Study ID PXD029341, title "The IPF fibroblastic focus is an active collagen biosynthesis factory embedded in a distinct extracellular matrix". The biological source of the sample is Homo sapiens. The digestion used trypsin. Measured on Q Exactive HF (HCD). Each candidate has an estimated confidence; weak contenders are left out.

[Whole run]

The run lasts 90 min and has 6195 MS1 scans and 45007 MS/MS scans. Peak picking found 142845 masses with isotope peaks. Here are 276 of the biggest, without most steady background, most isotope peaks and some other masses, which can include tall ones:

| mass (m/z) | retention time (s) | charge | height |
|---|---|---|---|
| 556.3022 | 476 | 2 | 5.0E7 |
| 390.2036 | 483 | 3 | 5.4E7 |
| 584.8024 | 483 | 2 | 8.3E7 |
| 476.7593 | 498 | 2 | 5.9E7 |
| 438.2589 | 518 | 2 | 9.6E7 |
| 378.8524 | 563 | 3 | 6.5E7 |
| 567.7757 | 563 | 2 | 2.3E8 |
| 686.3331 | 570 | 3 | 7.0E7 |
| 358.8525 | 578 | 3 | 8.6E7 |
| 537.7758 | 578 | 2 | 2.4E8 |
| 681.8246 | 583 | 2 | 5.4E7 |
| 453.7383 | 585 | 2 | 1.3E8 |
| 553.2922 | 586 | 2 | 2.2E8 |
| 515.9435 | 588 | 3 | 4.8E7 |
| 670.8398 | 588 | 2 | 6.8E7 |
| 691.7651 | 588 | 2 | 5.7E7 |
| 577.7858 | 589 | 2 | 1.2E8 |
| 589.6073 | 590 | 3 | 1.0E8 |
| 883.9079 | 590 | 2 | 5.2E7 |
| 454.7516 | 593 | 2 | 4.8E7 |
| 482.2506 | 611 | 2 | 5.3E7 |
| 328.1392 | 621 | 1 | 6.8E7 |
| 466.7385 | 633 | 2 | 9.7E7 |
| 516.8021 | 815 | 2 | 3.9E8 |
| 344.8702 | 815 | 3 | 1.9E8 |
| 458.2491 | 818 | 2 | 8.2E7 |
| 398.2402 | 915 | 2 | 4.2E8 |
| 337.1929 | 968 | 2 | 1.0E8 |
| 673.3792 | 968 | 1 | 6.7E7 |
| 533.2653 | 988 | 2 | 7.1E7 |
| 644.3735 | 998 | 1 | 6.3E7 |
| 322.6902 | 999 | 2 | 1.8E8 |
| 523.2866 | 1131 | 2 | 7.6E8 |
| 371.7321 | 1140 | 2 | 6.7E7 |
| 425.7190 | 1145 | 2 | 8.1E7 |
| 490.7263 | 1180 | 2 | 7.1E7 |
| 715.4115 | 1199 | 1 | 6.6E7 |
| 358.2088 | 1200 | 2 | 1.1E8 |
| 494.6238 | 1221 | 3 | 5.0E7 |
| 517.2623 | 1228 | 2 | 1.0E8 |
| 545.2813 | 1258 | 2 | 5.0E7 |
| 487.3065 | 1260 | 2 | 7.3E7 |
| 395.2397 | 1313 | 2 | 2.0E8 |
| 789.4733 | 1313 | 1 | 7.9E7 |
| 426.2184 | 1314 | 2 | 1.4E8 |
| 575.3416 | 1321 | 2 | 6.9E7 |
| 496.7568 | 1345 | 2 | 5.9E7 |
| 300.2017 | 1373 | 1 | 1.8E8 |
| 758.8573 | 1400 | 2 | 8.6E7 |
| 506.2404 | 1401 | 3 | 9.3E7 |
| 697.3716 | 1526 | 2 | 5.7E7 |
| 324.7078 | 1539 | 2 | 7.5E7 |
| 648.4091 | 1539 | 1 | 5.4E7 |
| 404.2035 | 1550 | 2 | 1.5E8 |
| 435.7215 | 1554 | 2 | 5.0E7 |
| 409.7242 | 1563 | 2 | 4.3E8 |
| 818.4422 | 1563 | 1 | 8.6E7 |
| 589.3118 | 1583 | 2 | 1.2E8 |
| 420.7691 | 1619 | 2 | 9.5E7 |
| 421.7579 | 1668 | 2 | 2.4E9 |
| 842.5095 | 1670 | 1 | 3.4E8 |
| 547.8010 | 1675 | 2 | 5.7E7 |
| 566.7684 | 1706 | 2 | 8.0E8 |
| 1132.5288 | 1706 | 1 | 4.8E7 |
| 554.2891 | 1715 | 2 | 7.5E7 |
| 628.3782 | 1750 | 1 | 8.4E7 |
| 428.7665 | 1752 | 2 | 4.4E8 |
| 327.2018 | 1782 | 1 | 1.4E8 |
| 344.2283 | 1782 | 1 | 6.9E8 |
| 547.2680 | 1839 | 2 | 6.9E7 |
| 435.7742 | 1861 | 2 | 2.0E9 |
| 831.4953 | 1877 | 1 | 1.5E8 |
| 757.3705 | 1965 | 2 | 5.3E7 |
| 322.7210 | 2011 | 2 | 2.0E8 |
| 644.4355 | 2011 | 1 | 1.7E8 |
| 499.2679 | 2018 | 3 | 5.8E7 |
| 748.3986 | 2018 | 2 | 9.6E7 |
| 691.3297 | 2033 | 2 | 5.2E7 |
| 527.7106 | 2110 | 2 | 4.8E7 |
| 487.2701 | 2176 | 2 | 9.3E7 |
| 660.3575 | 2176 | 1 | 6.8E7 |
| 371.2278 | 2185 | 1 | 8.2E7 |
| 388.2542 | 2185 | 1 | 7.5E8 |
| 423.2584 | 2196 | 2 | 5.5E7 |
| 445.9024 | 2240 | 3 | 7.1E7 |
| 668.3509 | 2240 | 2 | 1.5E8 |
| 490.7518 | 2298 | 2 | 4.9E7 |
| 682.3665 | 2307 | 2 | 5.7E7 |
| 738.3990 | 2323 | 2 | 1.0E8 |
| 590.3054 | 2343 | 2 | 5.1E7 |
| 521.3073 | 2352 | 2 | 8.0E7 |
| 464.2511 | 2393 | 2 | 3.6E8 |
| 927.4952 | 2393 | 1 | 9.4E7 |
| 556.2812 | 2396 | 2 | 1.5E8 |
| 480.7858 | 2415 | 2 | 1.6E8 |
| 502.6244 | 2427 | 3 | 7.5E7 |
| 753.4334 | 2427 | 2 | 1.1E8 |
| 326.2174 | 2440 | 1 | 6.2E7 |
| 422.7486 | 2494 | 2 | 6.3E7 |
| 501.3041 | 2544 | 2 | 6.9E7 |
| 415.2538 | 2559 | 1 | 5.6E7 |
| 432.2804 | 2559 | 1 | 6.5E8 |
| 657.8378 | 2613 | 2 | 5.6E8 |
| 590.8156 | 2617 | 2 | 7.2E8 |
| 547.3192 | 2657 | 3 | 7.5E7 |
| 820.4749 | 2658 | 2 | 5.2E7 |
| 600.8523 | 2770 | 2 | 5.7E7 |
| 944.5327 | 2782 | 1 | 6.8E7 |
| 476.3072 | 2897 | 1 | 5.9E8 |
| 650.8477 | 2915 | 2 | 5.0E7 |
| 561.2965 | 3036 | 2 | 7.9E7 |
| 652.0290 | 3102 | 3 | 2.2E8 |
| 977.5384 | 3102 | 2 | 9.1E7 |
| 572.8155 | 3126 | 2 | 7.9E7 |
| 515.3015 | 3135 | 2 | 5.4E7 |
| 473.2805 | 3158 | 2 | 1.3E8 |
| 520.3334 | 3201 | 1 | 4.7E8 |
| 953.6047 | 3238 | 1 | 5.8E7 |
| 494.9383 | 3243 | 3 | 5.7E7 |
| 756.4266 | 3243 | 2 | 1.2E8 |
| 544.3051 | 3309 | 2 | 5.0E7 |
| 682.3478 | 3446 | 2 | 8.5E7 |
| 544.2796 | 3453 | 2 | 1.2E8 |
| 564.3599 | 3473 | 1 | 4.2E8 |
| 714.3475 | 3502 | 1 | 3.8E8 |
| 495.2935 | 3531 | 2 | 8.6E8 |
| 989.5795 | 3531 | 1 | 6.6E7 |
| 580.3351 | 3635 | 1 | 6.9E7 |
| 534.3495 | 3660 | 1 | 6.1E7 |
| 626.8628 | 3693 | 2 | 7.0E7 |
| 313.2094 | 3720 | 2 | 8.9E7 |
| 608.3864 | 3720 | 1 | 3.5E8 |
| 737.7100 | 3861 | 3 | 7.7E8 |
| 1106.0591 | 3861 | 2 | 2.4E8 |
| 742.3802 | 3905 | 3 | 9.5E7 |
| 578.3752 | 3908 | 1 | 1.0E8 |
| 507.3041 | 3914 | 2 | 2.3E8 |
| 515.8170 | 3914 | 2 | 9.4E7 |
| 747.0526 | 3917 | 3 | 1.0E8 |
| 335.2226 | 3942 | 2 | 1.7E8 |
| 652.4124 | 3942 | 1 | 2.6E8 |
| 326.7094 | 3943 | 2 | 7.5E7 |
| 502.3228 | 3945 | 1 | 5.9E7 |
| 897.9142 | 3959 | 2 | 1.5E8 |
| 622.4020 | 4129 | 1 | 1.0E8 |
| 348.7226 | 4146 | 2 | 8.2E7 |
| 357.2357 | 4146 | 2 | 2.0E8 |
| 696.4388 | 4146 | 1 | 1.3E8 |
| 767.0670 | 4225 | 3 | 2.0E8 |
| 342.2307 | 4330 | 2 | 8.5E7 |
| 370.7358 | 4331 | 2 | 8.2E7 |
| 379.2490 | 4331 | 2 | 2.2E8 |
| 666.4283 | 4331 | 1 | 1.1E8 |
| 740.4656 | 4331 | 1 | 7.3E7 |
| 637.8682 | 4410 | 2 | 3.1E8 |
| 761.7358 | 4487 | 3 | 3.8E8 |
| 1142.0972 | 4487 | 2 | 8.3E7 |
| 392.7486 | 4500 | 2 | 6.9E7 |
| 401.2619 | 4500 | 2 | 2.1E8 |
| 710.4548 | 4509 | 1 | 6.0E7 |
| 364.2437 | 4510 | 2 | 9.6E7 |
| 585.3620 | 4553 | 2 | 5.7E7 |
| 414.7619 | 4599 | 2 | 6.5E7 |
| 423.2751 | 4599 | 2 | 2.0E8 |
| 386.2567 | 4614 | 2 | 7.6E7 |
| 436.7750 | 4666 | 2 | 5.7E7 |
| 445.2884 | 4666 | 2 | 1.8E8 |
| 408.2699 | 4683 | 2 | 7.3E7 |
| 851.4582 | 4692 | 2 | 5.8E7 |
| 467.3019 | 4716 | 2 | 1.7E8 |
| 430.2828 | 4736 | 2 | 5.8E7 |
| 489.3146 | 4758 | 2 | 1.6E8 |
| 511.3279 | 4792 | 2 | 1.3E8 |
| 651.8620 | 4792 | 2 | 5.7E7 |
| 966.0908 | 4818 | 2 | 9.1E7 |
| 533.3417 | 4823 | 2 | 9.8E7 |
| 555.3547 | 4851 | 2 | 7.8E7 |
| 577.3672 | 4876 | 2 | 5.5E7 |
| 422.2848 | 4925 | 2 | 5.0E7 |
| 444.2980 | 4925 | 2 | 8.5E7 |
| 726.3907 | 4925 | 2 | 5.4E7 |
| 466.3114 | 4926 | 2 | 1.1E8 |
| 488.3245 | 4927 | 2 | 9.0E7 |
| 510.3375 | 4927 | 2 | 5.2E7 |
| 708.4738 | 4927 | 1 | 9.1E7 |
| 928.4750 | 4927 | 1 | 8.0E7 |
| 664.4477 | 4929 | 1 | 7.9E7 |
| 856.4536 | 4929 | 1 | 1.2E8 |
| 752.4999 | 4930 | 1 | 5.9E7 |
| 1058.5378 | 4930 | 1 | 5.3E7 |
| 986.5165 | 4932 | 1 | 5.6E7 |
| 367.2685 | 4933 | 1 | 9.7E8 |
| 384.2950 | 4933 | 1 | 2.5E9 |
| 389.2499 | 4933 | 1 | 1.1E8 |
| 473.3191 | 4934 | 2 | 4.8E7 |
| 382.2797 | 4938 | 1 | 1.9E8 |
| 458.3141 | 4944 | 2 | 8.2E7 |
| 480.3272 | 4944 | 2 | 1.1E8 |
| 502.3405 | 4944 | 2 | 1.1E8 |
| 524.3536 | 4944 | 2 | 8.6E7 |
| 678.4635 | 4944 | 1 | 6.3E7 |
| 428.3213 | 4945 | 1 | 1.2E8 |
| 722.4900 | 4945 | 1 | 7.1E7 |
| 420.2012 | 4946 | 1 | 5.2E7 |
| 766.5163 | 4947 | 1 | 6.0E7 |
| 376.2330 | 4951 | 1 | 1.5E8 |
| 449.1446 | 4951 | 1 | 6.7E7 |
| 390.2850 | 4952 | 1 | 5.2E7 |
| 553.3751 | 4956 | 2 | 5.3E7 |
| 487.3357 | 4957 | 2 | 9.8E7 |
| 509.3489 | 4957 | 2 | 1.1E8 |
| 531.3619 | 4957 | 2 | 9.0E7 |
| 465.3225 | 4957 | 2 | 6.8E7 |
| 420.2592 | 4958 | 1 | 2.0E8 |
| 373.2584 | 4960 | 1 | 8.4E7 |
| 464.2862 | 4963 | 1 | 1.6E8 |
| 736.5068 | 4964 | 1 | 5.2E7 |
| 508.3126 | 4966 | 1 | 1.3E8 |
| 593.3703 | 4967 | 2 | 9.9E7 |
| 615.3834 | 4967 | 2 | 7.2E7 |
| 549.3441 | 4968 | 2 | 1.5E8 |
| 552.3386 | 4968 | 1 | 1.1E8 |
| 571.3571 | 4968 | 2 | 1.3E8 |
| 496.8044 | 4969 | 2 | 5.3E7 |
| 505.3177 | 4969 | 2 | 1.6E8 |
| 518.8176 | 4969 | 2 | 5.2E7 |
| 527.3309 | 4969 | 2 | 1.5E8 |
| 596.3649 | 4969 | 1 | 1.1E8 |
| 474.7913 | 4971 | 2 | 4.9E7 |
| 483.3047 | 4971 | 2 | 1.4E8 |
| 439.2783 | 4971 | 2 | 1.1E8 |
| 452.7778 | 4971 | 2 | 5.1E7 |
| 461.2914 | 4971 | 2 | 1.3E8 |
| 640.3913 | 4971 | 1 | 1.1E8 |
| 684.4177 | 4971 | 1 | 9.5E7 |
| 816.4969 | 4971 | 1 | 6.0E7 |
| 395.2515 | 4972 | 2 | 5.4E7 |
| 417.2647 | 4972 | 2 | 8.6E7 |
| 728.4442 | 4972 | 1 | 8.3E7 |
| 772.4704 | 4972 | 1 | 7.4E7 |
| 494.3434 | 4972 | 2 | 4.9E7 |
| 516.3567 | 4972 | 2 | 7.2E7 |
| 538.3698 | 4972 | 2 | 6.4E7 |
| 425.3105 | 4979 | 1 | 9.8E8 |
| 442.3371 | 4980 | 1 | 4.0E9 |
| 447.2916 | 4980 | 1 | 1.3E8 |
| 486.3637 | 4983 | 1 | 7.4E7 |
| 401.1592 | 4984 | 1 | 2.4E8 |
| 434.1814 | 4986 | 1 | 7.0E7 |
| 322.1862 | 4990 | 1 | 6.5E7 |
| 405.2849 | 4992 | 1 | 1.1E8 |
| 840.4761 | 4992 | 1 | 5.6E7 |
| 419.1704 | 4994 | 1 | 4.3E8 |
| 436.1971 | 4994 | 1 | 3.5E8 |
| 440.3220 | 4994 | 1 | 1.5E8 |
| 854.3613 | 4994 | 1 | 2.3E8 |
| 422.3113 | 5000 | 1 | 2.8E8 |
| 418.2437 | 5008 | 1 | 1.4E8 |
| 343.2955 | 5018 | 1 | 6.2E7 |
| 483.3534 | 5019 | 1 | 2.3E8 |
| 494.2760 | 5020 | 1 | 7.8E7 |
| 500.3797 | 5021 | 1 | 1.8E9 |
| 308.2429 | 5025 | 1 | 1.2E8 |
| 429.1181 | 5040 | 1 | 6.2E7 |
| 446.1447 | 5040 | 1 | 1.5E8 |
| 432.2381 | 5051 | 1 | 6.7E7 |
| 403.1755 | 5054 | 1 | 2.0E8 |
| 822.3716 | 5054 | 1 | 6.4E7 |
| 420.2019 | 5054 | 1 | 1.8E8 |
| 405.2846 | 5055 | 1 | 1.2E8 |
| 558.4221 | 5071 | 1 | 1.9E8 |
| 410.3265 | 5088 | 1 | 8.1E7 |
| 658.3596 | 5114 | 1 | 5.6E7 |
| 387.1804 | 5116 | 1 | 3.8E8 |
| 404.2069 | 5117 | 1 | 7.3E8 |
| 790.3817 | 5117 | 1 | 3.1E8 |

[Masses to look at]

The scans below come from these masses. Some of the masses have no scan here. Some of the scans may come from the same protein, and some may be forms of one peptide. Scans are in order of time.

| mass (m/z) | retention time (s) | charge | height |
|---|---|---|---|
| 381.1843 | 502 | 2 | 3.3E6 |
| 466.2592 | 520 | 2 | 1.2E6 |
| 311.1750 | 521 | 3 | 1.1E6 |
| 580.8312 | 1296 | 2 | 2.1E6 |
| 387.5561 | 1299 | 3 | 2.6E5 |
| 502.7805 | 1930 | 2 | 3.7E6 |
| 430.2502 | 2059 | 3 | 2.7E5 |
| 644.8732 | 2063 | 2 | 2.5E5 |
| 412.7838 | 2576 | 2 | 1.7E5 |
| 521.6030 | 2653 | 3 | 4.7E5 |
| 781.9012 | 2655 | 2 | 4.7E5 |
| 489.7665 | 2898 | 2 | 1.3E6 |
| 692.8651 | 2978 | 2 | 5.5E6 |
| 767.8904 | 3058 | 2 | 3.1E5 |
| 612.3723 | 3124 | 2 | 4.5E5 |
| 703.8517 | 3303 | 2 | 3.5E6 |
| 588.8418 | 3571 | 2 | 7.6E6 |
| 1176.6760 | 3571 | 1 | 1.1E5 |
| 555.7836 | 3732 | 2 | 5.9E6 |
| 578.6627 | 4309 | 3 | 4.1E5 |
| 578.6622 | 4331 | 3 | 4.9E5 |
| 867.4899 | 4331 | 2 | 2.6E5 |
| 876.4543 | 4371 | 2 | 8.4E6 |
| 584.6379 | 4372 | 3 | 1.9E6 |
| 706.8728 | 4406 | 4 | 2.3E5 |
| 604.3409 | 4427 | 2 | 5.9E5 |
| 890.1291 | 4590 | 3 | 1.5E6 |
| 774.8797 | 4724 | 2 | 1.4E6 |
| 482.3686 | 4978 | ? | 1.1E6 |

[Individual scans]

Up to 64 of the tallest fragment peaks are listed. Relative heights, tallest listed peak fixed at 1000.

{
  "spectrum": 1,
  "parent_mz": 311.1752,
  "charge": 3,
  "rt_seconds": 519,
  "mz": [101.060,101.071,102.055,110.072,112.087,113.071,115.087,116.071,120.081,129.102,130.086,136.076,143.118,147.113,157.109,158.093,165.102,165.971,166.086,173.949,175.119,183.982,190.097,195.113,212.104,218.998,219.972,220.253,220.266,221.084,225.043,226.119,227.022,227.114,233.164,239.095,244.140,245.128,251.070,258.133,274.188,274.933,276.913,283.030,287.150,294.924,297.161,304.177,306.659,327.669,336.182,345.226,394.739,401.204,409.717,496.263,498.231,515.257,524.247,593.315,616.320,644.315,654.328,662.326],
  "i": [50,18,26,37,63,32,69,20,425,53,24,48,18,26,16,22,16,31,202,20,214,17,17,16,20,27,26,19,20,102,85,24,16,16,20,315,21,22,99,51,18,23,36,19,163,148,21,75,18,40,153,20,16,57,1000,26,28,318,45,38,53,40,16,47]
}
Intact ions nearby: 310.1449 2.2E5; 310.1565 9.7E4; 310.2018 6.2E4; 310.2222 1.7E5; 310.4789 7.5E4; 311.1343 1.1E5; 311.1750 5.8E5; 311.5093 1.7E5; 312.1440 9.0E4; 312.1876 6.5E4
Likeliest peptide: LFRPNER
Match probability: 98%
From: Neutrophil cytosol factor 2 (NCF2, P19878)
Fragment annotation:
  175.119 y1
  515.257 y4
  258.133 y4 2+
  336.182 y5 2+
  409.717 y6 2+
  157.109 y1-H2O
  158.093 y1-NH3
  498.231 y4-NH3
  654.328 y5-NH3
  327.669 y5-NH3 2+
  401.204 y6-NH3 2+
  233.164 a2
  212.104 internal-PN
  304.177 internal-FR
  102.055 imm. E
  112.087 imm. R-NH3
  120.081 imm. F

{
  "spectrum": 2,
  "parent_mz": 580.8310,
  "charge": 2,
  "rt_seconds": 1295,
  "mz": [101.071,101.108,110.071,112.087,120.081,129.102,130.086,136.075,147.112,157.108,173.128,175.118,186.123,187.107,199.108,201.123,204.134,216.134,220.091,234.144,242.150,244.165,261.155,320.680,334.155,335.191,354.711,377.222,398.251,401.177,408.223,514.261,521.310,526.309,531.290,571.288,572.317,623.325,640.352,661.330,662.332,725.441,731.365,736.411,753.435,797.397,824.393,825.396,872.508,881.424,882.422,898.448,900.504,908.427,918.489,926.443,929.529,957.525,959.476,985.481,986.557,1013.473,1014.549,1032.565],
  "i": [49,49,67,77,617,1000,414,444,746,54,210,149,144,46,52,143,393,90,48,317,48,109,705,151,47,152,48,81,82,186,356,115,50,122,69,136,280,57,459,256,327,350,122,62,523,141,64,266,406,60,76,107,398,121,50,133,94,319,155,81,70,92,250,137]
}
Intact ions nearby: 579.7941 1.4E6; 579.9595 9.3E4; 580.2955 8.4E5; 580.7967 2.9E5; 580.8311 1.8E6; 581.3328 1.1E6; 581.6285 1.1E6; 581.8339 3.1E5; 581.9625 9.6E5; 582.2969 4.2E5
Likeliest peptide: RLQQNLFGGK
Match probability: 99%
From: Thyroglobulin (TG, P01266)
Fragment annotation:
  147.112 y1
  204.134 y2
  261.155 y3
  408.223 y4
  521.310 y5
  398.251 b3
  526.309 b4
  640.352 b5
  320.680 b5 2+
  753.435 b6
  377.222 b6 2+
  900.504 b7
  957.525 b8
  1014.549 b9
  129.102 y1-H2O
  130.086 y1-NH3
  186.123 y2-H2O
  187.107 y2-NH3
  623.325 b5-NH3
  736.411 b6-NH3
  725.441 a6
  872.508 a7
  929.529 a8
  986.557 a9
  572.317 p-NH3 2+
  242.150 internal-LQ
  101.071 imm. Q
  101.108 imm. K
  112.087 imm. R-NH3
  120.081 imm. F
Probable co-eluting peptide: TVEVAEGEAVR (2+, m/z 580.30): y1 175.118, b2 201.123, y5 531.290, y7 731.365, y9 959.476, b10 985.481

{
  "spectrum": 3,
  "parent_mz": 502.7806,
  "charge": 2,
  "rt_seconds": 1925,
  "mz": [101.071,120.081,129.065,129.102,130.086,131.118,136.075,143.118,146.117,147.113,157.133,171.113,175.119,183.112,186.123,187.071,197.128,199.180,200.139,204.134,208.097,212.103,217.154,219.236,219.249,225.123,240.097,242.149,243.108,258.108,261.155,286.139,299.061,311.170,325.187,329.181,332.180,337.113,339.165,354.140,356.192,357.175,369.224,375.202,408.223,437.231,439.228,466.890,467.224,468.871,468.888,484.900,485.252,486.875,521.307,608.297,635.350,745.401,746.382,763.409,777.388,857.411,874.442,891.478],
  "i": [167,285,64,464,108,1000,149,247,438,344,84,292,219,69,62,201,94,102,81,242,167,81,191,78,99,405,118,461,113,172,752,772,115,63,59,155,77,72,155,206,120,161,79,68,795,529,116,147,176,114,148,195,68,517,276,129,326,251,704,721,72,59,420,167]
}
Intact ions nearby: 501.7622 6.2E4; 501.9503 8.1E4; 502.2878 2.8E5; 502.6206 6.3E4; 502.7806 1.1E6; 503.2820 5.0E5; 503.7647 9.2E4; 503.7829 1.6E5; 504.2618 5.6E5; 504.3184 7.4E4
Relative to scan 2, the neutral mass is about 156.10 Da lighter. The peaks in common include scan 2's y1, y2, y3, y4 and y5. Shifted by that mass: that scan's b3 to 242.149 (b2 here).
Likeliest peptide: LQQNLFGGK
Match probability: 99%
From: Thyroglobulin (TG, P01266)
Fragment annotation:
  147.113 y1
  204.134 y2
  261.155 y3
  408.223 y4
  521.307 y5
  635.350 y6
  763.409 y7
  242.149 b2
  129.102 y1-H2O
  130.086 y1-NH3
  186.123 y2-H2O
  746.382 y7-NH3
  874.442 y8-NH3
  225.123 b2-NH3
  467.224 b4-NH3
  243.108 internal-QN
  356.192 internal-QNL
  375.202 internal-NLF
  101.071 imm. Q
  120.081 imm. F

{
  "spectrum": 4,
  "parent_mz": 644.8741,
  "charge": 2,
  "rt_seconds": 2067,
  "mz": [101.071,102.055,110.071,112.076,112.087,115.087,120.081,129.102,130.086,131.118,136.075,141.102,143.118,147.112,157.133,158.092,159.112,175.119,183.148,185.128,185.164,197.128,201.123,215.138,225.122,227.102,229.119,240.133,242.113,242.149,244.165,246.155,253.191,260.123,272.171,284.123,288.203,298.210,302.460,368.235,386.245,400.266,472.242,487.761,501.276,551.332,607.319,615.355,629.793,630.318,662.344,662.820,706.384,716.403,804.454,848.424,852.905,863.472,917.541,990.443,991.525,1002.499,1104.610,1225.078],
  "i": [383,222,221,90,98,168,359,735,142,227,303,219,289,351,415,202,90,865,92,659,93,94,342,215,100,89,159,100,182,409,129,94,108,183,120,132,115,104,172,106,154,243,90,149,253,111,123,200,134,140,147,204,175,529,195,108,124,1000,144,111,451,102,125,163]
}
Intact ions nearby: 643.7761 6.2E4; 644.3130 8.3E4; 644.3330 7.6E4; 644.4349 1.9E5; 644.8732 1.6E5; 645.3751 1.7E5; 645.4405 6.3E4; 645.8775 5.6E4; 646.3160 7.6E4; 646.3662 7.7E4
Likeliest peptide: LALQFTTNPKR
Match probability: 99%
From: Thyroglobulin (TG, P01266)
Fragment annotation:
  175.119 y1
  400.266 y3
  615.355 y5
  716.403 y6
  863.472 y7
  991.525 y8
  1104.610 y9
  185.128 b2
  298.210 b3
  158.092 y1-NH3
  157.133 a2
  101.071 imm. Q
  112.087 imm. R-NH3
  120.081 imm. F

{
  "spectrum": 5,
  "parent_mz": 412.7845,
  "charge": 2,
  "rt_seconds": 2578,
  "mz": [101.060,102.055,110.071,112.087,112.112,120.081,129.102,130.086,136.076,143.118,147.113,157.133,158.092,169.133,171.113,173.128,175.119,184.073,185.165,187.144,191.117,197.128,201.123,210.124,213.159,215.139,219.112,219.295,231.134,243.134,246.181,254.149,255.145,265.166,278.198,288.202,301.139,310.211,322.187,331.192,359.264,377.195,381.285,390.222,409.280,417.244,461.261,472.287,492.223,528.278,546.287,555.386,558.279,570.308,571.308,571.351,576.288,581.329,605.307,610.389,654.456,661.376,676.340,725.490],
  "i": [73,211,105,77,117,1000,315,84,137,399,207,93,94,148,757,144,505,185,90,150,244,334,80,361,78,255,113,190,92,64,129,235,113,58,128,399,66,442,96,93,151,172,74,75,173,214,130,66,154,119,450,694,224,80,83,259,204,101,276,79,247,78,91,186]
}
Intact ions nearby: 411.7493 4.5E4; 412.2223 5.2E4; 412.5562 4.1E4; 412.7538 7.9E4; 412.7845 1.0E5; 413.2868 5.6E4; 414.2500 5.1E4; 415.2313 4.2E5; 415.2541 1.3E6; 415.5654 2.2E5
Likeliest peptide: VAVPVLVK
Match probability: 99%
From: Homeobox protein Nkx-2.1 (NKX2-1, P43699) (or a close relative)
Fragment annotation:
  147.113 y1
  246.181 y2
  359.264 y3
  555.386 y5
  278.198 y5 2+
  654.456 y6
  725.490 y7
  171.113 b2
  129.102 y1-H2O
  130.086 y1-NH3
  143.118 a2
  310.211 internal-PVL
  409.280 internal-VPVL

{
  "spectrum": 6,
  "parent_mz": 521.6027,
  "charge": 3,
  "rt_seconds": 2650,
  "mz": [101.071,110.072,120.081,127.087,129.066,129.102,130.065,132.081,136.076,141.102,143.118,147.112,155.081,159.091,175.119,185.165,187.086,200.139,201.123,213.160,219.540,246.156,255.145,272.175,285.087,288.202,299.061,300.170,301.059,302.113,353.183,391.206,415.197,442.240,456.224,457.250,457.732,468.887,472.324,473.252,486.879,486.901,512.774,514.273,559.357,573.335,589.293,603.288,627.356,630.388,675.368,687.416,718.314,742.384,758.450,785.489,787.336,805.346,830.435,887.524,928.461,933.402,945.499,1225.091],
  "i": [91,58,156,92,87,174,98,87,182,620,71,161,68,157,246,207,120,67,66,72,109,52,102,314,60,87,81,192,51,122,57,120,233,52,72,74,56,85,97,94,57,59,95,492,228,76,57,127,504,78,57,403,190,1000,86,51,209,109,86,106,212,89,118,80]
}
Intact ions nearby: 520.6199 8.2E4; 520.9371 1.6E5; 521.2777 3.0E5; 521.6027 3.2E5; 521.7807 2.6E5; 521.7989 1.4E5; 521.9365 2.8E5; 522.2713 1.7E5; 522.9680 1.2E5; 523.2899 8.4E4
Likeliest peptide: RFSPDDSAGASALLR
Match probability: 99%
From: Thyroglobulin (TG, P01266)
Fragment annotation:
  175.119 y1
  288.202 y2
  472.324 y4
  559.357 y5
  630.388 y6
  687.416 y7
  758.450 y8
  391.206 b3
  603.288 b5
  718.314 b6
  805.346 b7
  933.402 b9
  787.336 b7-H2O
  120.081 imm. F

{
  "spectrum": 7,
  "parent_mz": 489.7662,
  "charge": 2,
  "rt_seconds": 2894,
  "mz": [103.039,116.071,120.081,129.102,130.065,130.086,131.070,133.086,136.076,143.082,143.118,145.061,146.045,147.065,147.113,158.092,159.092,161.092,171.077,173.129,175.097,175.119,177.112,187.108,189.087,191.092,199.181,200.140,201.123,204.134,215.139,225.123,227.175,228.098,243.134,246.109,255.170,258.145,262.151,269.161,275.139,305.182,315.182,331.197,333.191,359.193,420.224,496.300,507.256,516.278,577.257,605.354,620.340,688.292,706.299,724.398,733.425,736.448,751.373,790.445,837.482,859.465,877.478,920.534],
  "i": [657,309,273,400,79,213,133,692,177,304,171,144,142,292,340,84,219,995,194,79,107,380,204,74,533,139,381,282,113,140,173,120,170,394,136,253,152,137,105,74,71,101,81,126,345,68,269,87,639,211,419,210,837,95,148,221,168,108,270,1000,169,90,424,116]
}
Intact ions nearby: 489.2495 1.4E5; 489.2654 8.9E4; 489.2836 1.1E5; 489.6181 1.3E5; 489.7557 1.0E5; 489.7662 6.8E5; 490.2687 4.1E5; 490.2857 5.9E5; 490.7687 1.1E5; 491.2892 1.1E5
Likeliest peptide: TSGLLSSWK
Match probability: 99%
From: Thyroglobulin (TG, P01266)
Fragment annotation:
  147.113 y1
  333.191 y2
  420.224 y3
  507.256 y4
  620.340 y5
  733.425 y6
  790.445 y7
  877.478 y8
  189.087 b2
  246.109 b3
  359.193 b4
  129.102 y1-H2O
  130.086 y1-NH3
  315.182 y2-H2O
  859.465 y8-H2O
  171.077 b2-H2O
  228.098 b3-H2O
  161.092 a2
  331.197 a4
  145.061 internal-SG
  173.129 internal-LS-CO
  199.181 internal-LL-CO
  201.123 internal-LS
  227.175 internal-LL
  258.145 internal-SGL
  159.092 imm. W

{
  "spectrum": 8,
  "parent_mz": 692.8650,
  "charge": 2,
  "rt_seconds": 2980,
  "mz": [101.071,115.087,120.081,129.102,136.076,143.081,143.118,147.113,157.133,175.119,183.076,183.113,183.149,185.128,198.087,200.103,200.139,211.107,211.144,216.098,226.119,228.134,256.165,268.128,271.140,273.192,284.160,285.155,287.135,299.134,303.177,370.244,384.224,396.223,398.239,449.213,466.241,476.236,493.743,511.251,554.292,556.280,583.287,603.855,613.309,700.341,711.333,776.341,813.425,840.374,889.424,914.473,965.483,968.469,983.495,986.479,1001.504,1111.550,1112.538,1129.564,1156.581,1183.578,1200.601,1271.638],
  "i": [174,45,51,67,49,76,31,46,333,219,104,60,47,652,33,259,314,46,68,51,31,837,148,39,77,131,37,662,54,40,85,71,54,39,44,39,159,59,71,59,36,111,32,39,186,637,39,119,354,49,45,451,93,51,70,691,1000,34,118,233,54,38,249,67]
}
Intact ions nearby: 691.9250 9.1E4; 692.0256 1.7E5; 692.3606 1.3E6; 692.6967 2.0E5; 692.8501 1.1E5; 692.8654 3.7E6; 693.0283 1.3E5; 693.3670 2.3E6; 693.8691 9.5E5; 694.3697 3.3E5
Likeliest peptide: LAAQSTLSFYQR
Match probability: 99%
From: Thyroglobulin (TG, P01266)
Fragment annotation:
  175.119 y1
  303.177 y2
  466.241 y3
  613.309 y4
  700.341 y5
  813.425 y6
  914.473 y7
  1001.504 y8
  1129.564 y9
  1200.601 y10
  1271.638 y11
  185.128 b2
  256.165 b3
  384.224 b4
  449.213 y3-NH3
  983.495 y8-H2O
  1111.550 y9-H2O
  1112.538 y9-NH3
  556.280 y9-H2O 2+
  1183.578 y10-NH3
  554.292 b6-H2O
  157.133 a2
  115.087 internal-AA-CO
  143.081 internal-AA
  198.087 internal-QS-H2O
  200.103 internal-AQ
  216.098 internal-QS
  271.140 internal-AAQ
  287.135 internal-AQS
  511.251 internal-LSFY
  101.071 imm. Q
  120.081 imm. F
  136.076 imm. Y
Probable co-eluting peptide: NLGIPLGQDAEEK (2+, m/z 692.36): y1 147.113, b2 228.134, b3 285.155, b4 398.239, y4 476.236, y7 776.341, y8 889.424, y9 986.479, y11 1156.581

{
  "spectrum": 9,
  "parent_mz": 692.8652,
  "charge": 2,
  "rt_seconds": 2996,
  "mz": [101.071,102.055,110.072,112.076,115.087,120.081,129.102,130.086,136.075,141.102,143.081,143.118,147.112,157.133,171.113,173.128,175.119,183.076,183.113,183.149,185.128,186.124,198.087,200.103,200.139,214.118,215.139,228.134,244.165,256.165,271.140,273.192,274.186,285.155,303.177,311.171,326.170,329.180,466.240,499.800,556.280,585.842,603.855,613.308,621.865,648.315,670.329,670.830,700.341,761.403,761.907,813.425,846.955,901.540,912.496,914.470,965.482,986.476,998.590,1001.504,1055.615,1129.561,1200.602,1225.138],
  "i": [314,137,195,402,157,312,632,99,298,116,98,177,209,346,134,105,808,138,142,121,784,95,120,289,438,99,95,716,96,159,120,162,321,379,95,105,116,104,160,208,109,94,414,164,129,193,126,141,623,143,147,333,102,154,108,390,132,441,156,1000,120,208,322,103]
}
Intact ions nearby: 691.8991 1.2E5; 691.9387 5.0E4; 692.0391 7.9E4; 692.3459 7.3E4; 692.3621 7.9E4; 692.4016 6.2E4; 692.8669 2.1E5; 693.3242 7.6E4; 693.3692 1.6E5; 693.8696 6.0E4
Same precursor as scan 8 and at about the same time. The peaks in common include scan 8's y3, y4, y5, y6, y7, y8, y9 and y10.
Likeliest peptide: LAAQSTLSFYQR
Match probability: 99%
From: Thyroglobulin (TG, P01266)
Fragment annotation:
  175.119 y1
  303.177 y2
  466.240 y3
  613.308 y4
  700.341 y5
  813.425 y6
  914.470 y7
  1001.504 y8
  1129.561 y9
  1200.602 y10
  185.128 b2
  256.165 b3
  556.280 y9-H2O 2+
  157.133 a2
  271.140 internal-AAQ
  101.071 imm. Q
  120.081 imm. F
  136.075 imm. Y

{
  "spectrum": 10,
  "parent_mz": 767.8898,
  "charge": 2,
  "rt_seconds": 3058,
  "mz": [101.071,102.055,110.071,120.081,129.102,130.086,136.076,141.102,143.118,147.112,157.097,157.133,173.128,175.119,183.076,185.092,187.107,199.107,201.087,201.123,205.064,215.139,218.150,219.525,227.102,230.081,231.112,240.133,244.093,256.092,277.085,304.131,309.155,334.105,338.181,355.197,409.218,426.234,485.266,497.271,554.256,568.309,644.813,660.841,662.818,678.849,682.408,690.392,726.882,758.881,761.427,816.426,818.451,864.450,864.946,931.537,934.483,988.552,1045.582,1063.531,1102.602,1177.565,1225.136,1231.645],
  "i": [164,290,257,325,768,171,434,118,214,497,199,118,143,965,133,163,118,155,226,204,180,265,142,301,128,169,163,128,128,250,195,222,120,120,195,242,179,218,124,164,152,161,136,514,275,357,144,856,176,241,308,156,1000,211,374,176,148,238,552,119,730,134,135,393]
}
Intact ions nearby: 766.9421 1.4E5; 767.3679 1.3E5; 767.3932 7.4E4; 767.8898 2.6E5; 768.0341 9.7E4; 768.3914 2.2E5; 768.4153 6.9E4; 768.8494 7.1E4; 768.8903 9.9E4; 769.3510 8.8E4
Likeliest peptide: VGM(+15.99)EGGGLGAPLAAYR
Match probability: 99%
From: Homeobox protein Nkx-2.1 (NKX2-1, P43699)
Fragment annotation:
  175.119 y1
  338.181 y2
  409.218 y3
  690.392 y6
  761.427 y7
  818.451 y8
  931.537 y9
  988.552 y10
  1045.582 y11
  1102.602 y12
  1231.645 y13
  157.097 b2
  304.131 b3
  240.133 b3-CH4SO
  129.102 a2
  758.881 p-H2O 2+
  205.064 internal-GM(+15.99)
  244.093 internal-EGG
  277.085 internal-M(+15.99)E
  334.105 internal-GM(+15.99)E
  102.055 imm. E
  136.076 imm. Y

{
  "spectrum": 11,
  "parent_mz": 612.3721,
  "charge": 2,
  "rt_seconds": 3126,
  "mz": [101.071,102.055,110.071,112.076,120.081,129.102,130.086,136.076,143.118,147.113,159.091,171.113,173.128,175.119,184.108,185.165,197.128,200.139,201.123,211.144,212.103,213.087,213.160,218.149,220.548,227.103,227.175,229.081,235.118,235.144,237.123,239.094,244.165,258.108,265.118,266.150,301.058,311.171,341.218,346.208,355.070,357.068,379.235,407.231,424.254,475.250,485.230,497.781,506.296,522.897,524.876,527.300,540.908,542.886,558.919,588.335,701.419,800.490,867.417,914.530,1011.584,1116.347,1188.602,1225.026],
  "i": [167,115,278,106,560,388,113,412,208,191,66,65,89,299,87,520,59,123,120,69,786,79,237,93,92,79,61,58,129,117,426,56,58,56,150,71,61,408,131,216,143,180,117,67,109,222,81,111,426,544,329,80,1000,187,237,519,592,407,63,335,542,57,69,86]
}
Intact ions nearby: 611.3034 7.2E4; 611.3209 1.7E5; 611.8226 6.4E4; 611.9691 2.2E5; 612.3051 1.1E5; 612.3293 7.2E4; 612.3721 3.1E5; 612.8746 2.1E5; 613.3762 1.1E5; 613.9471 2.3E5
Likeliest peptide: not identified

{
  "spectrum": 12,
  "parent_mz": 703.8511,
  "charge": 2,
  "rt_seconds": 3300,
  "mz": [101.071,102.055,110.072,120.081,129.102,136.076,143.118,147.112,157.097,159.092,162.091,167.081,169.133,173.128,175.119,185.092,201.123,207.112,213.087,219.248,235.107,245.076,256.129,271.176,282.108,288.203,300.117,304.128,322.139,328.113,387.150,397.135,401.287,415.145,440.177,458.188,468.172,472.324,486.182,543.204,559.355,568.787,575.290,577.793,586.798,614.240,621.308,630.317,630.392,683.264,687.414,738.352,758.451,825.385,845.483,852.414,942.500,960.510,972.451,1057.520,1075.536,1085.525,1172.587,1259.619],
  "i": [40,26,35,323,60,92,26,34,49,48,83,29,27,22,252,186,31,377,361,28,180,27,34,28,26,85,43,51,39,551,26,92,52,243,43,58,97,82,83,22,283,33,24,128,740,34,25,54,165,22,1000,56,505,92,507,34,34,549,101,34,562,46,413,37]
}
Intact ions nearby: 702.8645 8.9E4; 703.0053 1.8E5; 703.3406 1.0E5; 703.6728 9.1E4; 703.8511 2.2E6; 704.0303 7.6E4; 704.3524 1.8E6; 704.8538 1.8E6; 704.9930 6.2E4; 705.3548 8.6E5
Compared with scan 6, the neutral mass is about 156.10 Da lighter. The peaks in common include scan 6's y1, y2, y4, y5, y6, y7 and y8. Shifted by that mass: scan 6's b3 to 235.107 (b2 here).
Likeliest peptide: FSPDDSAGASALLR
Match probability: 99%
From: Thyroglobulin (TG, P01266)
Fragment annotation:
  175.119 y1
  288.203 y2
  401.287 y3
  472.324 y4
  559.355 y5
  630.392 y6
  687.414 y7
  758.451 y8
  845.483 y9
  960.510 y10
  1075.536 y11
  1172.587 y12
  586.798 y12 2+
  1259.619 y13
  630.317 y13 2+
  235.107 b2
  271.176 y2-NH3
  942.500 y10-H2O
  1057.520 y11-H2O
  577.793 y12-H2O 2+
  621.308 y13-H2O 2+
  207.112 a2
  157.097 internal-SP-CO
  167.081 internal-SP-H2O
  185.092 internal-SP
  213.087 internal-PD
  282.108 internal-SPD-H2O
  300.117 internal-SPD
  328.113 internal-PDD
  415.145 internal-SPDD
  486.182 internal-PDDSA
  543.204 internal-PDDSAG
  120.081 imm. F

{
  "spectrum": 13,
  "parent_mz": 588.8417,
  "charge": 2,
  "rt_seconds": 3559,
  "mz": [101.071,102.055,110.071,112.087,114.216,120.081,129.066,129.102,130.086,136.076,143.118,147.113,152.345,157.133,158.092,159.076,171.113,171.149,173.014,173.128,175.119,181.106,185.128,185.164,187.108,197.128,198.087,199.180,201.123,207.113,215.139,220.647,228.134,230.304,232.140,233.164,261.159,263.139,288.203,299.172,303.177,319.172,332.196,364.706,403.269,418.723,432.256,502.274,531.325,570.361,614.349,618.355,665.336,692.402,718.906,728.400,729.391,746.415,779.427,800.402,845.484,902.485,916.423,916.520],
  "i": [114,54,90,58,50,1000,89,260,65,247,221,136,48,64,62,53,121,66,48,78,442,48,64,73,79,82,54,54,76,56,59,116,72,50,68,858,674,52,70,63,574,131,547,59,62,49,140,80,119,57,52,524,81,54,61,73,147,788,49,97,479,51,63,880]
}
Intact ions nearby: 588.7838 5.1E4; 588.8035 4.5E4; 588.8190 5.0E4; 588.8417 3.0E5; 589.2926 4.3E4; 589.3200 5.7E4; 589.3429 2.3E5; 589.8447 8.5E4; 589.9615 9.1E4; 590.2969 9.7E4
Likeliest peptide: FLAVQSVISGR
Match probability: 99%
From: Thyroglobulin (TG, P01266)
Fragment annotation:
  175.119 y1
  232.140 y2
  319.172 y3
  432.256 y4
  531.325 y5
  618.355 y6
  746.415 y7
  845.484 y8
  916.520 y9
  261.159 b2
  332.196 b3
  158.092 y1-NH3
  729.391 y7-NH3
  364.706 y7-H2O 2+
  728.400 b7-NH3
  233.164 a2
  143.118 internal-AV-CO
  157.133 internal-LA-CO
  171.113 internal-AV
  173.128 internal-IS-CO
  185.128 internal-LA
  187.108 internal-SV
  201.123 internal-IS
  228.134 internal-VQ
  299.172 internal-AVQ
  101.071 imm. Q
  112.087 imm. R-NH3
  120.081 imm. F

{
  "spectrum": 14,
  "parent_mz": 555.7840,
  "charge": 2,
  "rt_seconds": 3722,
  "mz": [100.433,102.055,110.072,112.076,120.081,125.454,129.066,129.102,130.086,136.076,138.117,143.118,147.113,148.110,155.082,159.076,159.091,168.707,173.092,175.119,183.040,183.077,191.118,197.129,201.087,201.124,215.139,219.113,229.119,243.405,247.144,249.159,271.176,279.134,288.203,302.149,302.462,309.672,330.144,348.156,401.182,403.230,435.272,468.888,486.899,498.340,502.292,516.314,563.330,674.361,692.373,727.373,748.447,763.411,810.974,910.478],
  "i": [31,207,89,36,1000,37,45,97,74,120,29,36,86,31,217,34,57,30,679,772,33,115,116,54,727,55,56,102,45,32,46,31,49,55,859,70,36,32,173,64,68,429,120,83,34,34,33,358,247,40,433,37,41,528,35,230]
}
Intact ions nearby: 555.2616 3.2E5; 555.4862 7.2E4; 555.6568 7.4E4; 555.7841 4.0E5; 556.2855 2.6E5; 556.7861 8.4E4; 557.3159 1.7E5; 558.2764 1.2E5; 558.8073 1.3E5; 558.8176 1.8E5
Likeliest peptide: EAFAEQFLR
Match probability: 99%
From: Thyroglobulin (TG, P01266)
Fragment annotation:
  175.119 y1
  288.203 y2
  435.272 y3
  563.330 y4
  692.373 y5
  763.411 y6
  910.478 y7
  201.087 b2
  348.156 b3
  271.176 y2-NH3
  674.361 y5-H2O
  183.077 b2-H2O
  330.144 b3-H2O
  401.182 b4-H2O
  102.055 a1
  173.092 a2
  191.118 internal-AF-CO
  219.113 internal-AF
  120.081 imm. F

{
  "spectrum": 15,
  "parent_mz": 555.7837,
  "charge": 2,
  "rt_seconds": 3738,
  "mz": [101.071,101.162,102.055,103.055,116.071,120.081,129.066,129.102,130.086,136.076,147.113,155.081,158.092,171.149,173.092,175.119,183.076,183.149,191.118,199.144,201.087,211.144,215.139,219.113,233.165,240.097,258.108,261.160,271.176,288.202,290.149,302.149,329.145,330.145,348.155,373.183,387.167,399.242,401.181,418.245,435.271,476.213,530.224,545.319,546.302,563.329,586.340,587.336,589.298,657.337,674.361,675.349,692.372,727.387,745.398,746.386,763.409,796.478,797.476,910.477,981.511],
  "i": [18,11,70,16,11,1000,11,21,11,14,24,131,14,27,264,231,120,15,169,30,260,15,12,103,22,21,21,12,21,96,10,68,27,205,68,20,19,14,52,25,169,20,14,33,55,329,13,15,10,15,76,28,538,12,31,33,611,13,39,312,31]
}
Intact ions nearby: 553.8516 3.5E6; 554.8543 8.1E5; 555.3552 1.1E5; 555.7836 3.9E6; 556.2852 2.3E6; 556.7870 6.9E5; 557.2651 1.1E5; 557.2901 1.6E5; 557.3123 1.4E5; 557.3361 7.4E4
The same precursor as scan 14 and at about the same time. The peaks in common include scan 14's b3, y1, y2, y3, y4, y5, y6 and y7.
Likeliest peptide: EAFAEQFLR
Match probability: 99%
From: Thyroglobulin (TG, P01266)
Fragment annotation:
  175.119 y1
  288.202 y2
  435.271 y3
  563.329 y4
  692.372 y5
  763.409 y6
  910.477 y7
  981.511 y8
  201.087 b2
  348.155 b3
  158.092 y1-NH3
  271.176 y2-NH3
  418.245 y3-NH3
  545.319 y4-H2O
  546.302 y4-NH3
  674.361 y5-H2O
  675.349 y5-NH3
  745.398 y6-H2O
  746.386 y6-NH3
  183.076 b2-H2O
  330.145 b3-H2O
  401.181 b4-H2O
  530.224 b5-H2O
  102.055 a1
  173.092 a2
  191.118 internal-AF-CO
  219.113 internal-AF
  233.165 internal-FL-CO
  240.097 internal-EQ-H2O
  258.108 internal-EQ
  261.160 internal-FL
  290.149 internal-AFA
  329.145 internal-AEQ
  476.213 internal-FAEQ
  101.071 imm. Q
  120.081 imm. F

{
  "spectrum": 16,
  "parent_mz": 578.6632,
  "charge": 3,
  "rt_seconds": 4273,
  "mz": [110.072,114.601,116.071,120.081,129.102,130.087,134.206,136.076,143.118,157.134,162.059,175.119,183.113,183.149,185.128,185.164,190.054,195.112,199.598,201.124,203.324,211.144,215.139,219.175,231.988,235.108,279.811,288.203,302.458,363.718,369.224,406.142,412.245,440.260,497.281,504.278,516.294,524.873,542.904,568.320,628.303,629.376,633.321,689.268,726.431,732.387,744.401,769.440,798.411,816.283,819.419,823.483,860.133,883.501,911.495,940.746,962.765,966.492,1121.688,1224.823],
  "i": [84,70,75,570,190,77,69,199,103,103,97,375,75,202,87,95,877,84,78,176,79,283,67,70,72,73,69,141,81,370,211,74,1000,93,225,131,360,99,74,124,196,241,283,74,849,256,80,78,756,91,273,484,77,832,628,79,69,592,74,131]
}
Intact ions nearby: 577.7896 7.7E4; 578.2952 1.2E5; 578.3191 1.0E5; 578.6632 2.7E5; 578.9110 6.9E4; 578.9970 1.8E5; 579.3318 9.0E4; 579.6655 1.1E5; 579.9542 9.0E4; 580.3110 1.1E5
Likeliest peptide: LRNEDLGLPPLFPPR
Match probability: 99%
From: Thyroglobulin (TG, P01266)
Fragment annotation:
  175.119 y1
  369.224 y3
  516.294 y4
  629.376 y5
  726.431 y6
  363.718 y6 2+
  823.483 y7
  412.245 y7 2+
  628.303 b5
  798.411 b7
  911.495 b8
  883.501 a8
  183.149 internal-LP-CO
  195.112 internal-PP
  211.144 internal-LP
  120.081 imm. F

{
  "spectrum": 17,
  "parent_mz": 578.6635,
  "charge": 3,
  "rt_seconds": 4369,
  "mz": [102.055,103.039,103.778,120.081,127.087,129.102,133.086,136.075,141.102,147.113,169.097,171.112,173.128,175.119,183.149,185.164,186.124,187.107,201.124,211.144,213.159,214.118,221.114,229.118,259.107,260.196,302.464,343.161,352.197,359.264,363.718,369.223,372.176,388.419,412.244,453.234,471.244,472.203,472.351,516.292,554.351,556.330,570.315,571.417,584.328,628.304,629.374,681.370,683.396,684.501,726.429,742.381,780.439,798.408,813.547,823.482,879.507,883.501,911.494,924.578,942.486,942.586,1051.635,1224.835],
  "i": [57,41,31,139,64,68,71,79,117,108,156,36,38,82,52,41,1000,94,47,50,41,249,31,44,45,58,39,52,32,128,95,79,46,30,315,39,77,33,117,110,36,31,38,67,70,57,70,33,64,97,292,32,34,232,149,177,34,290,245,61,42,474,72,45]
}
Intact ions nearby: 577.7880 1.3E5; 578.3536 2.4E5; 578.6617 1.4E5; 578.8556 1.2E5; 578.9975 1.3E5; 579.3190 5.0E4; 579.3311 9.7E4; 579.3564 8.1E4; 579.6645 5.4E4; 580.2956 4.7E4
The same precursor as scan 16, but 2 min later. The peaks in common include scan 16's y1, y3, y4, y5, y6, y6 2+, y7 and y7 2+.
Likeliest peptide: LRNEDLGLPPLFPPR
Match probability: 99%
From: Thyroglobulin (TG, P01266)
Fragment annotation:
  175.119 y1
  369.223 y3
  516.292 y4
  629.374 y5
  726.429 y6
  363.718 y6 2+
  823.482 y7
  412.244 y7 2+
  628.304 b5
  798.408 b7
  911.494 b8
  780.439 b14 2+
  352.197 y3-NH3
  127.087 b2-NH3 2+
  883.501 a8
  472.203 internal-NEDL
  102.055 imm. E
  120.081 imm. F

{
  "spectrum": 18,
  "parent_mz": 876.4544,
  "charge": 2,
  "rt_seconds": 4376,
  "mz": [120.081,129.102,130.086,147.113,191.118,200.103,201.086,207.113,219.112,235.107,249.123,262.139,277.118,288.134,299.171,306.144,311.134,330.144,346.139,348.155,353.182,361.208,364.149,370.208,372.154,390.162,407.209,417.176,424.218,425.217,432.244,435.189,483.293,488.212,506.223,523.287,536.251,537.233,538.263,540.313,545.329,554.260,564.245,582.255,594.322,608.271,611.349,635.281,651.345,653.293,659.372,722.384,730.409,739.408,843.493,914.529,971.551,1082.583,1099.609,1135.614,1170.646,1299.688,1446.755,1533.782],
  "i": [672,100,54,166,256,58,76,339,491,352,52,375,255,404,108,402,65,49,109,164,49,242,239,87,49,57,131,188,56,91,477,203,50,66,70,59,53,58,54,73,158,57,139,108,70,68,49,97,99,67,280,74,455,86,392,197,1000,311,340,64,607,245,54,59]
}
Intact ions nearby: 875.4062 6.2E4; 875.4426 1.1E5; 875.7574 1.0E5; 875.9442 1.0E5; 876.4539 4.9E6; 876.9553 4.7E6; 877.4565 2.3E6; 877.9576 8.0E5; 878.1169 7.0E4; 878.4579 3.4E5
Likeliest peptide: FASFEAQGALANIAVDK
Match probability: 99%
From: HLA class II histocompatibility antigen, DR alpha chain (HLA-DRA, P01903)
Fragment annotation:
  147.113 y1
  262.139 y2
  361.208 y3
  432.244 y4
  545.329 y5
  659.372 y6
  730.409 y7
  843.493 y8
  914.529 y9
  971.551 y10
  1099.609 y11
  1170.646 y12
  1299.688 y13
  1446.755 y14
  1533.782 y15
  219.112 b2
  306.144 b3
  582.255 b5
  653.293 b6
  129.102 y1-H2O
  130.086 y1-NH3
  1082.583 y11-NH3
  288.134 b3-H2O
  564.245 b5-H2O
  635.281 b6-H2O
  191.118 a2
  554.260 a5
  200.103 internal-AQ
  201.086 internal-EA
  207.113 internal-SF-CO
  235.107 internal-SF
  249.123 internal-FE-CO
  277.118 internal-FE
  299.171 internal-LAN
  330.144 internal-FEA-H2O
  346.139 internal-SFE-H2O
  348.155 internal-FEA
  364.149 internal-SFE
  370.208 internal-QGAL
  435.189 internal-ASFE
  120.081 imm. F

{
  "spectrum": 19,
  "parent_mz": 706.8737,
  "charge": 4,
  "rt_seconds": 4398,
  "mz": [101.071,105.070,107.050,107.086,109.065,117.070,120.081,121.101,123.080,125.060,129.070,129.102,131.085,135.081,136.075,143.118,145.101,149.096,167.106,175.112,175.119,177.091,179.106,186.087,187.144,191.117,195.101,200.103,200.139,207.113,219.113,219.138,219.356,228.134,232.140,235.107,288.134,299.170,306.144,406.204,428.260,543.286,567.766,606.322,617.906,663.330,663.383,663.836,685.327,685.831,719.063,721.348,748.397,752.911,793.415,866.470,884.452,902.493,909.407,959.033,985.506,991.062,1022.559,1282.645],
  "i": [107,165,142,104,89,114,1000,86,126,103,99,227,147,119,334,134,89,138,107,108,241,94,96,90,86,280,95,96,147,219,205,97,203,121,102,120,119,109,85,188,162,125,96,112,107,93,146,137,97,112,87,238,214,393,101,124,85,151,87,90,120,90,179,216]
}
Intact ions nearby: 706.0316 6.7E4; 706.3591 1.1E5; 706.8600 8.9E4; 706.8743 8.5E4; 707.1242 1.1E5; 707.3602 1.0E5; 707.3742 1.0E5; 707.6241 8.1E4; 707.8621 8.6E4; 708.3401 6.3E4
Likeliest peptide: FASFEAQGALANIAVDKANLEIM(+15.99)TKR
Match probability: 90%
From: HLA class II histocompatibility antigen, DR alpha chain (HLA-DRA, P01903)
Fragment annotation:
  175.119 y1
  793.415 y6
  752.911 y13 2+
  866.470 y15 2+
  1022.559 y19 2+
  748.397 y21 3+
  219.113 b2
  306.144 b3
  909.407 b9
  288.134 b3-H2O
  191.117 a2
  299.170 internal-LAN
  101.071 imm. Q
  120.081 imm. F

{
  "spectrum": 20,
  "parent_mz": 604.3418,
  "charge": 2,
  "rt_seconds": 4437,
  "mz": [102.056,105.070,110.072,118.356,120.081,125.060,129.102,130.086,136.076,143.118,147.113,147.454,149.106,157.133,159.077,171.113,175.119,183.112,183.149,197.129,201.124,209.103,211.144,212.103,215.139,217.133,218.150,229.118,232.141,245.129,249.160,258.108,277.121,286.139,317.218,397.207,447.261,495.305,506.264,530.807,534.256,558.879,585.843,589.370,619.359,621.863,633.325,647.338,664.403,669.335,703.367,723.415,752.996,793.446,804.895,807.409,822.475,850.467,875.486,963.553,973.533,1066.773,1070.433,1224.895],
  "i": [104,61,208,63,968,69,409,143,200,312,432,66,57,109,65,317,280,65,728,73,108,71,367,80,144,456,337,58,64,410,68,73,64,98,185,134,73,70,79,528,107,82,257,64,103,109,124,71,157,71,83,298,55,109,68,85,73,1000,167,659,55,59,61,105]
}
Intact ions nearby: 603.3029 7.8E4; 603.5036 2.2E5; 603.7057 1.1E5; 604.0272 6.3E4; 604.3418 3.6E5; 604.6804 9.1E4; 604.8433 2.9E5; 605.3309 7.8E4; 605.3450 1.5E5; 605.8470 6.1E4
Likeliest peptide: FPLGESFLVAK
Match probability: 99%
From: Thyroglobulin (TG, P01266)
Fragment annotation:
  147.113 y1
  218.150 y2
  317.218 y3
  664.403 y6
  793.446 y7
  850.467 y8
  963.553 y9
  530.807 y10 2+
  245.129 b2
  129.102 y1-H2O
  130.086 y1-NH3
  201.124 y2-NH3
  217.133 a2
  143.118 internal-LG-CO
  171.113 internal-LG
  183.149 internal-PL-CO
  211.144 internal-PL
  397.207 internal-PLGE
  447.261 internal-SFLV
  102.056 imm. E
  120.081 imm. F

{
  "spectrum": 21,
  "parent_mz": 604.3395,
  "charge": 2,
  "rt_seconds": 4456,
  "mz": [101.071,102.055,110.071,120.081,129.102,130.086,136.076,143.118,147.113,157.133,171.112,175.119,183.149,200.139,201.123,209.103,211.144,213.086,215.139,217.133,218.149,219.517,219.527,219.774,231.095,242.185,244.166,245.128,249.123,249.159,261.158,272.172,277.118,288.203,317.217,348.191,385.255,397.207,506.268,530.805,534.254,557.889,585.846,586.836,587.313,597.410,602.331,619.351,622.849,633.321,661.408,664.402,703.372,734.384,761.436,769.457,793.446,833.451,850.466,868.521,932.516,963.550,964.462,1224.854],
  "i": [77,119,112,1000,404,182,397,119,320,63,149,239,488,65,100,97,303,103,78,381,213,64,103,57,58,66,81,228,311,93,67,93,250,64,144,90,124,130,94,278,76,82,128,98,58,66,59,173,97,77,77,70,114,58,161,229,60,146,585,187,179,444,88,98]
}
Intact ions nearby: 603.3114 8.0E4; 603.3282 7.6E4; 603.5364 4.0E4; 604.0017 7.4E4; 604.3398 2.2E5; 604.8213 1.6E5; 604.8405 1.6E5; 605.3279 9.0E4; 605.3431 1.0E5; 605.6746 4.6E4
The same precursor as scan 20 and at about the same time. Recurring here: that scan's y1, y2, y3, y6, y7, y8, y9 and y10 2+.
Likeliest peptide: FPLGESFLVAK
Match probability: 99%
From: Thyroglobulin (TG, P01266)
Fragment annotation:
  147.113 y1
  218.149 y2
  317.217 y3
  664.402 y6
  793.446 y7
  850.466 y8
  963.550 y9
  530.805 y10 2+
  245.128 b2
  129.102 y1-H2O
  130.086 y1-NH3
  200.139 y2-H2O
  201.123 y2-NH3
  217.133 a2
  348.191 internal-SFL
  397.207 internal-PLGE
  102.055 imm. E
  120.081 imm. F

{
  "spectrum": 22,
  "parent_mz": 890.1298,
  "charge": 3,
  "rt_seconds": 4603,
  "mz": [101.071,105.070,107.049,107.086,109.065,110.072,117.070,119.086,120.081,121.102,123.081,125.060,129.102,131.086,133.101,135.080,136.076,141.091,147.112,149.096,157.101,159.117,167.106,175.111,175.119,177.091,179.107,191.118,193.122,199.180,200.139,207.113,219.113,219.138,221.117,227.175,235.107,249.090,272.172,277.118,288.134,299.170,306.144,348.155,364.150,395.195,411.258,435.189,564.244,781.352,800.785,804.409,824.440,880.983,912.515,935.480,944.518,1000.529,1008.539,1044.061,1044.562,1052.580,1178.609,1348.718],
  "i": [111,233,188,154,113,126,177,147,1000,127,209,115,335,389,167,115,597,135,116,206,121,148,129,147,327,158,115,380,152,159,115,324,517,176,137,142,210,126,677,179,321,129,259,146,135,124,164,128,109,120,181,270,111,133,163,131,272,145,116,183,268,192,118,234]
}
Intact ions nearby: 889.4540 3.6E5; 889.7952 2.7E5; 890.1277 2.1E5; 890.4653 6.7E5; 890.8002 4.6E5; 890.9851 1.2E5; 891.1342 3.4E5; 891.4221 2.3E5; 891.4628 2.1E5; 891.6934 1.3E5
Against scan 19, the neutral mass is about 156.10 Da lighter. Recurring here: scan 19's b2 and b3. Moved by the same mass, divided by the ion's charge: that scan's y19 2+ to 944.518 (y18 2+ here).
Likeliest peptide: FASFEAQGALANIAVDKANLEIM(+15.99)TK
Match probability: 90%
From: HLA class II histocompatibility antigen, DR alpha chain (HLA-DRA, P01903)
Fragment annotation:
  147.112 y1
  395.195 y3
  935.480 y8
  1178.609 y10
  1348.718 y12
  944.518 y18 2+
  1008.539 y19 2+
  1044.061 y20 2+
  219.113 b2
  306.144 b3
  781.352 b7
  129.102 y1-H2O
  912.515 y18-CH4SO 2+
  288.134 b3-H2O
  564.244 b5-H2O
  191.118 a2
  299.170 internal-LAN
  348.155 internal-FEA
  364.150 internal-SFE
  435.189 internal-ASFE
  101.071 imm. Q
  120.081 imm. F
  1044.562 y20 2+ M+1

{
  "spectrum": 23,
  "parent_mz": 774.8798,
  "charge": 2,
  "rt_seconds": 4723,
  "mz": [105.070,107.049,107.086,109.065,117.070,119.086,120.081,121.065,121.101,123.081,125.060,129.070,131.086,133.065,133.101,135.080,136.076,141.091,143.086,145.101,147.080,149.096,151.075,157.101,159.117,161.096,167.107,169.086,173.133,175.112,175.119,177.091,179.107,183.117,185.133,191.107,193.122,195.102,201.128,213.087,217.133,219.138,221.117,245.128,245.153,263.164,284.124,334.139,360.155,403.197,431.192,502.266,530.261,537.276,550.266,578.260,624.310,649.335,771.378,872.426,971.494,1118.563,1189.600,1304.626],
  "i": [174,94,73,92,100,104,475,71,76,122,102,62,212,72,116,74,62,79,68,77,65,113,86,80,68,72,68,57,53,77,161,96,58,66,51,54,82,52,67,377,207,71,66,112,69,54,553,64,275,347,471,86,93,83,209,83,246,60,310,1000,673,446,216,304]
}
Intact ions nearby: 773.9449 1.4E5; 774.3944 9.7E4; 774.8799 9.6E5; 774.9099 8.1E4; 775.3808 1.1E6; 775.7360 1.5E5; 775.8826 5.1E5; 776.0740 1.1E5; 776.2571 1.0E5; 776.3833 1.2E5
Likeliest peptide: FPDAFVTFSSFQR
Match probability: 99%
From: Thyroglobulin (TG, P01266)
Fragment annotation:
  175.119 y1
  537.276 y4
  624.310 y5
  771.378 y6
  872.426 y7
  971.494 y8
  1118.563 y9
  1189.600 y10
  1304.626 y11
  245.128 b2
  360.155 b3
  431.192 b4
  578.260 b5
  217.133 a2
  403.197 a4
  550.266 a5
  213.087 internal-PD
  284.124 internal-PDA
  334.139 internal-DAF
  530.261 internal-PDAFV
  120.081 imm. F

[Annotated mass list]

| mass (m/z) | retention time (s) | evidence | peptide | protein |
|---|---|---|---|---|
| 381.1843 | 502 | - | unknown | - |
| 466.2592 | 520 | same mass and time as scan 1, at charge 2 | LFRPNER | NCF2 |
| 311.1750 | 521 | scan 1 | LFRPNER | NCF2 |
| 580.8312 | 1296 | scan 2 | RLQQNLFGGK | TG |
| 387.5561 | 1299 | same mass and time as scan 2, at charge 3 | RLQQNLFGGK | TG |
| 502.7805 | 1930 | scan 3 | LQQNLFGGK | TG |
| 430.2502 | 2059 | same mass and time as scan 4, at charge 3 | LALQFTTNPKR | TG |
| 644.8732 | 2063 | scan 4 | LALQFTTNPKR | TG |
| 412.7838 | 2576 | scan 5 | VAVPVLVK | NKX2-1 (or a close relative) |
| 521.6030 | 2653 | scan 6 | RFSPDDSAGASALLR | TG |
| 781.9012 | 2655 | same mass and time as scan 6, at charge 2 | RFSPDDSAGASALLR | TG |
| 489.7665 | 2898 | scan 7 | TSGLLSSWK | TG |
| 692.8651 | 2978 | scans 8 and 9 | LAAQSTLSFYQR | TG |
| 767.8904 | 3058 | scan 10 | VGM(+15.99)EGGGLGAPLAAYR | NKX2-1 |
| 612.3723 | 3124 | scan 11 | unknown | - |
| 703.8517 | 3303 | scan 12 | FSPDDSAGASALLR | TG |
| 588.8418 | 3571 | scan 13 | FLAVQSVISGR | TG |
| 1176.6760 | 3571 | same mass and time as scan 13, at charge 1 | FLAVQSVISGR | TG |
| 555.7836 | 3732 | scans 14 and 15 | EAFAEQFLR | TG |
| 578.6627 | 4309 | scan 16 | LRNEDLGLPPLFPPR | TG |
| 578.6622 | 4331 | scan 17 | LRNEDLGLPPLFPPR | TG |
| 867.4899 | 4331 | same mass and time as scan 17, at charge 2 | LRNEDLGLPPLFPPR | TG |
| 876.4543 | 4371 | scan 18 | FASFEAQGALANIAVDK | HLA-DRA |
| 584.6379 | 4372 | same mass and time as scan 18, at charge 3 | FASFEAQGALANIAVDK | HLA-DRA |
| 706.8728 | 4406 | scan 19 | FASFEAQGALANIAVDKANLEIM(+15.99)TKR | HLA-DRA |
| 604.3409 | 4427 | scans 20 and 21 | FPLGESFLVAK | TG |
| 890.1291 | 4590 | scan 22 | FASFEAQGALANIAVDKANLEIM(+15.99)TK | HLA-DRA |
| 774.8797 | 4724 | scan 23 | FPDAFVTFSSFQR | TG |
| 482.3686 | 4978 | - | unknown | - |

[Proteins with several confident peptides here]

- Scans 2, 3, 4, 6, 7, 8, 9, 12, 13, 14, 15, 16, 17, 20, 21 and 23: 12 peptides of Thyroglobulin (TG, P01266). These scans cover residues 214-226, 284-294, 456-475, 951-961, 965-988, 996-1007, 1009-1023 and 1082-1090 of its 2768 residues.
- Scans 5 and 10: 2 peptides of Homeobox protein Nkx-2.1 (NKX2-1, P43699). These scans cover residues 27-42 and 258-265 of its 371 residues. 1 of the peptides could also come from a close relative.
- Scans 18, 19 and 22: 3 peptides of HLA class II histocompatibility antigen, DR alpha chain (HLA-DRA, P01903). These scans cover residues 76-101 of its 254 residues.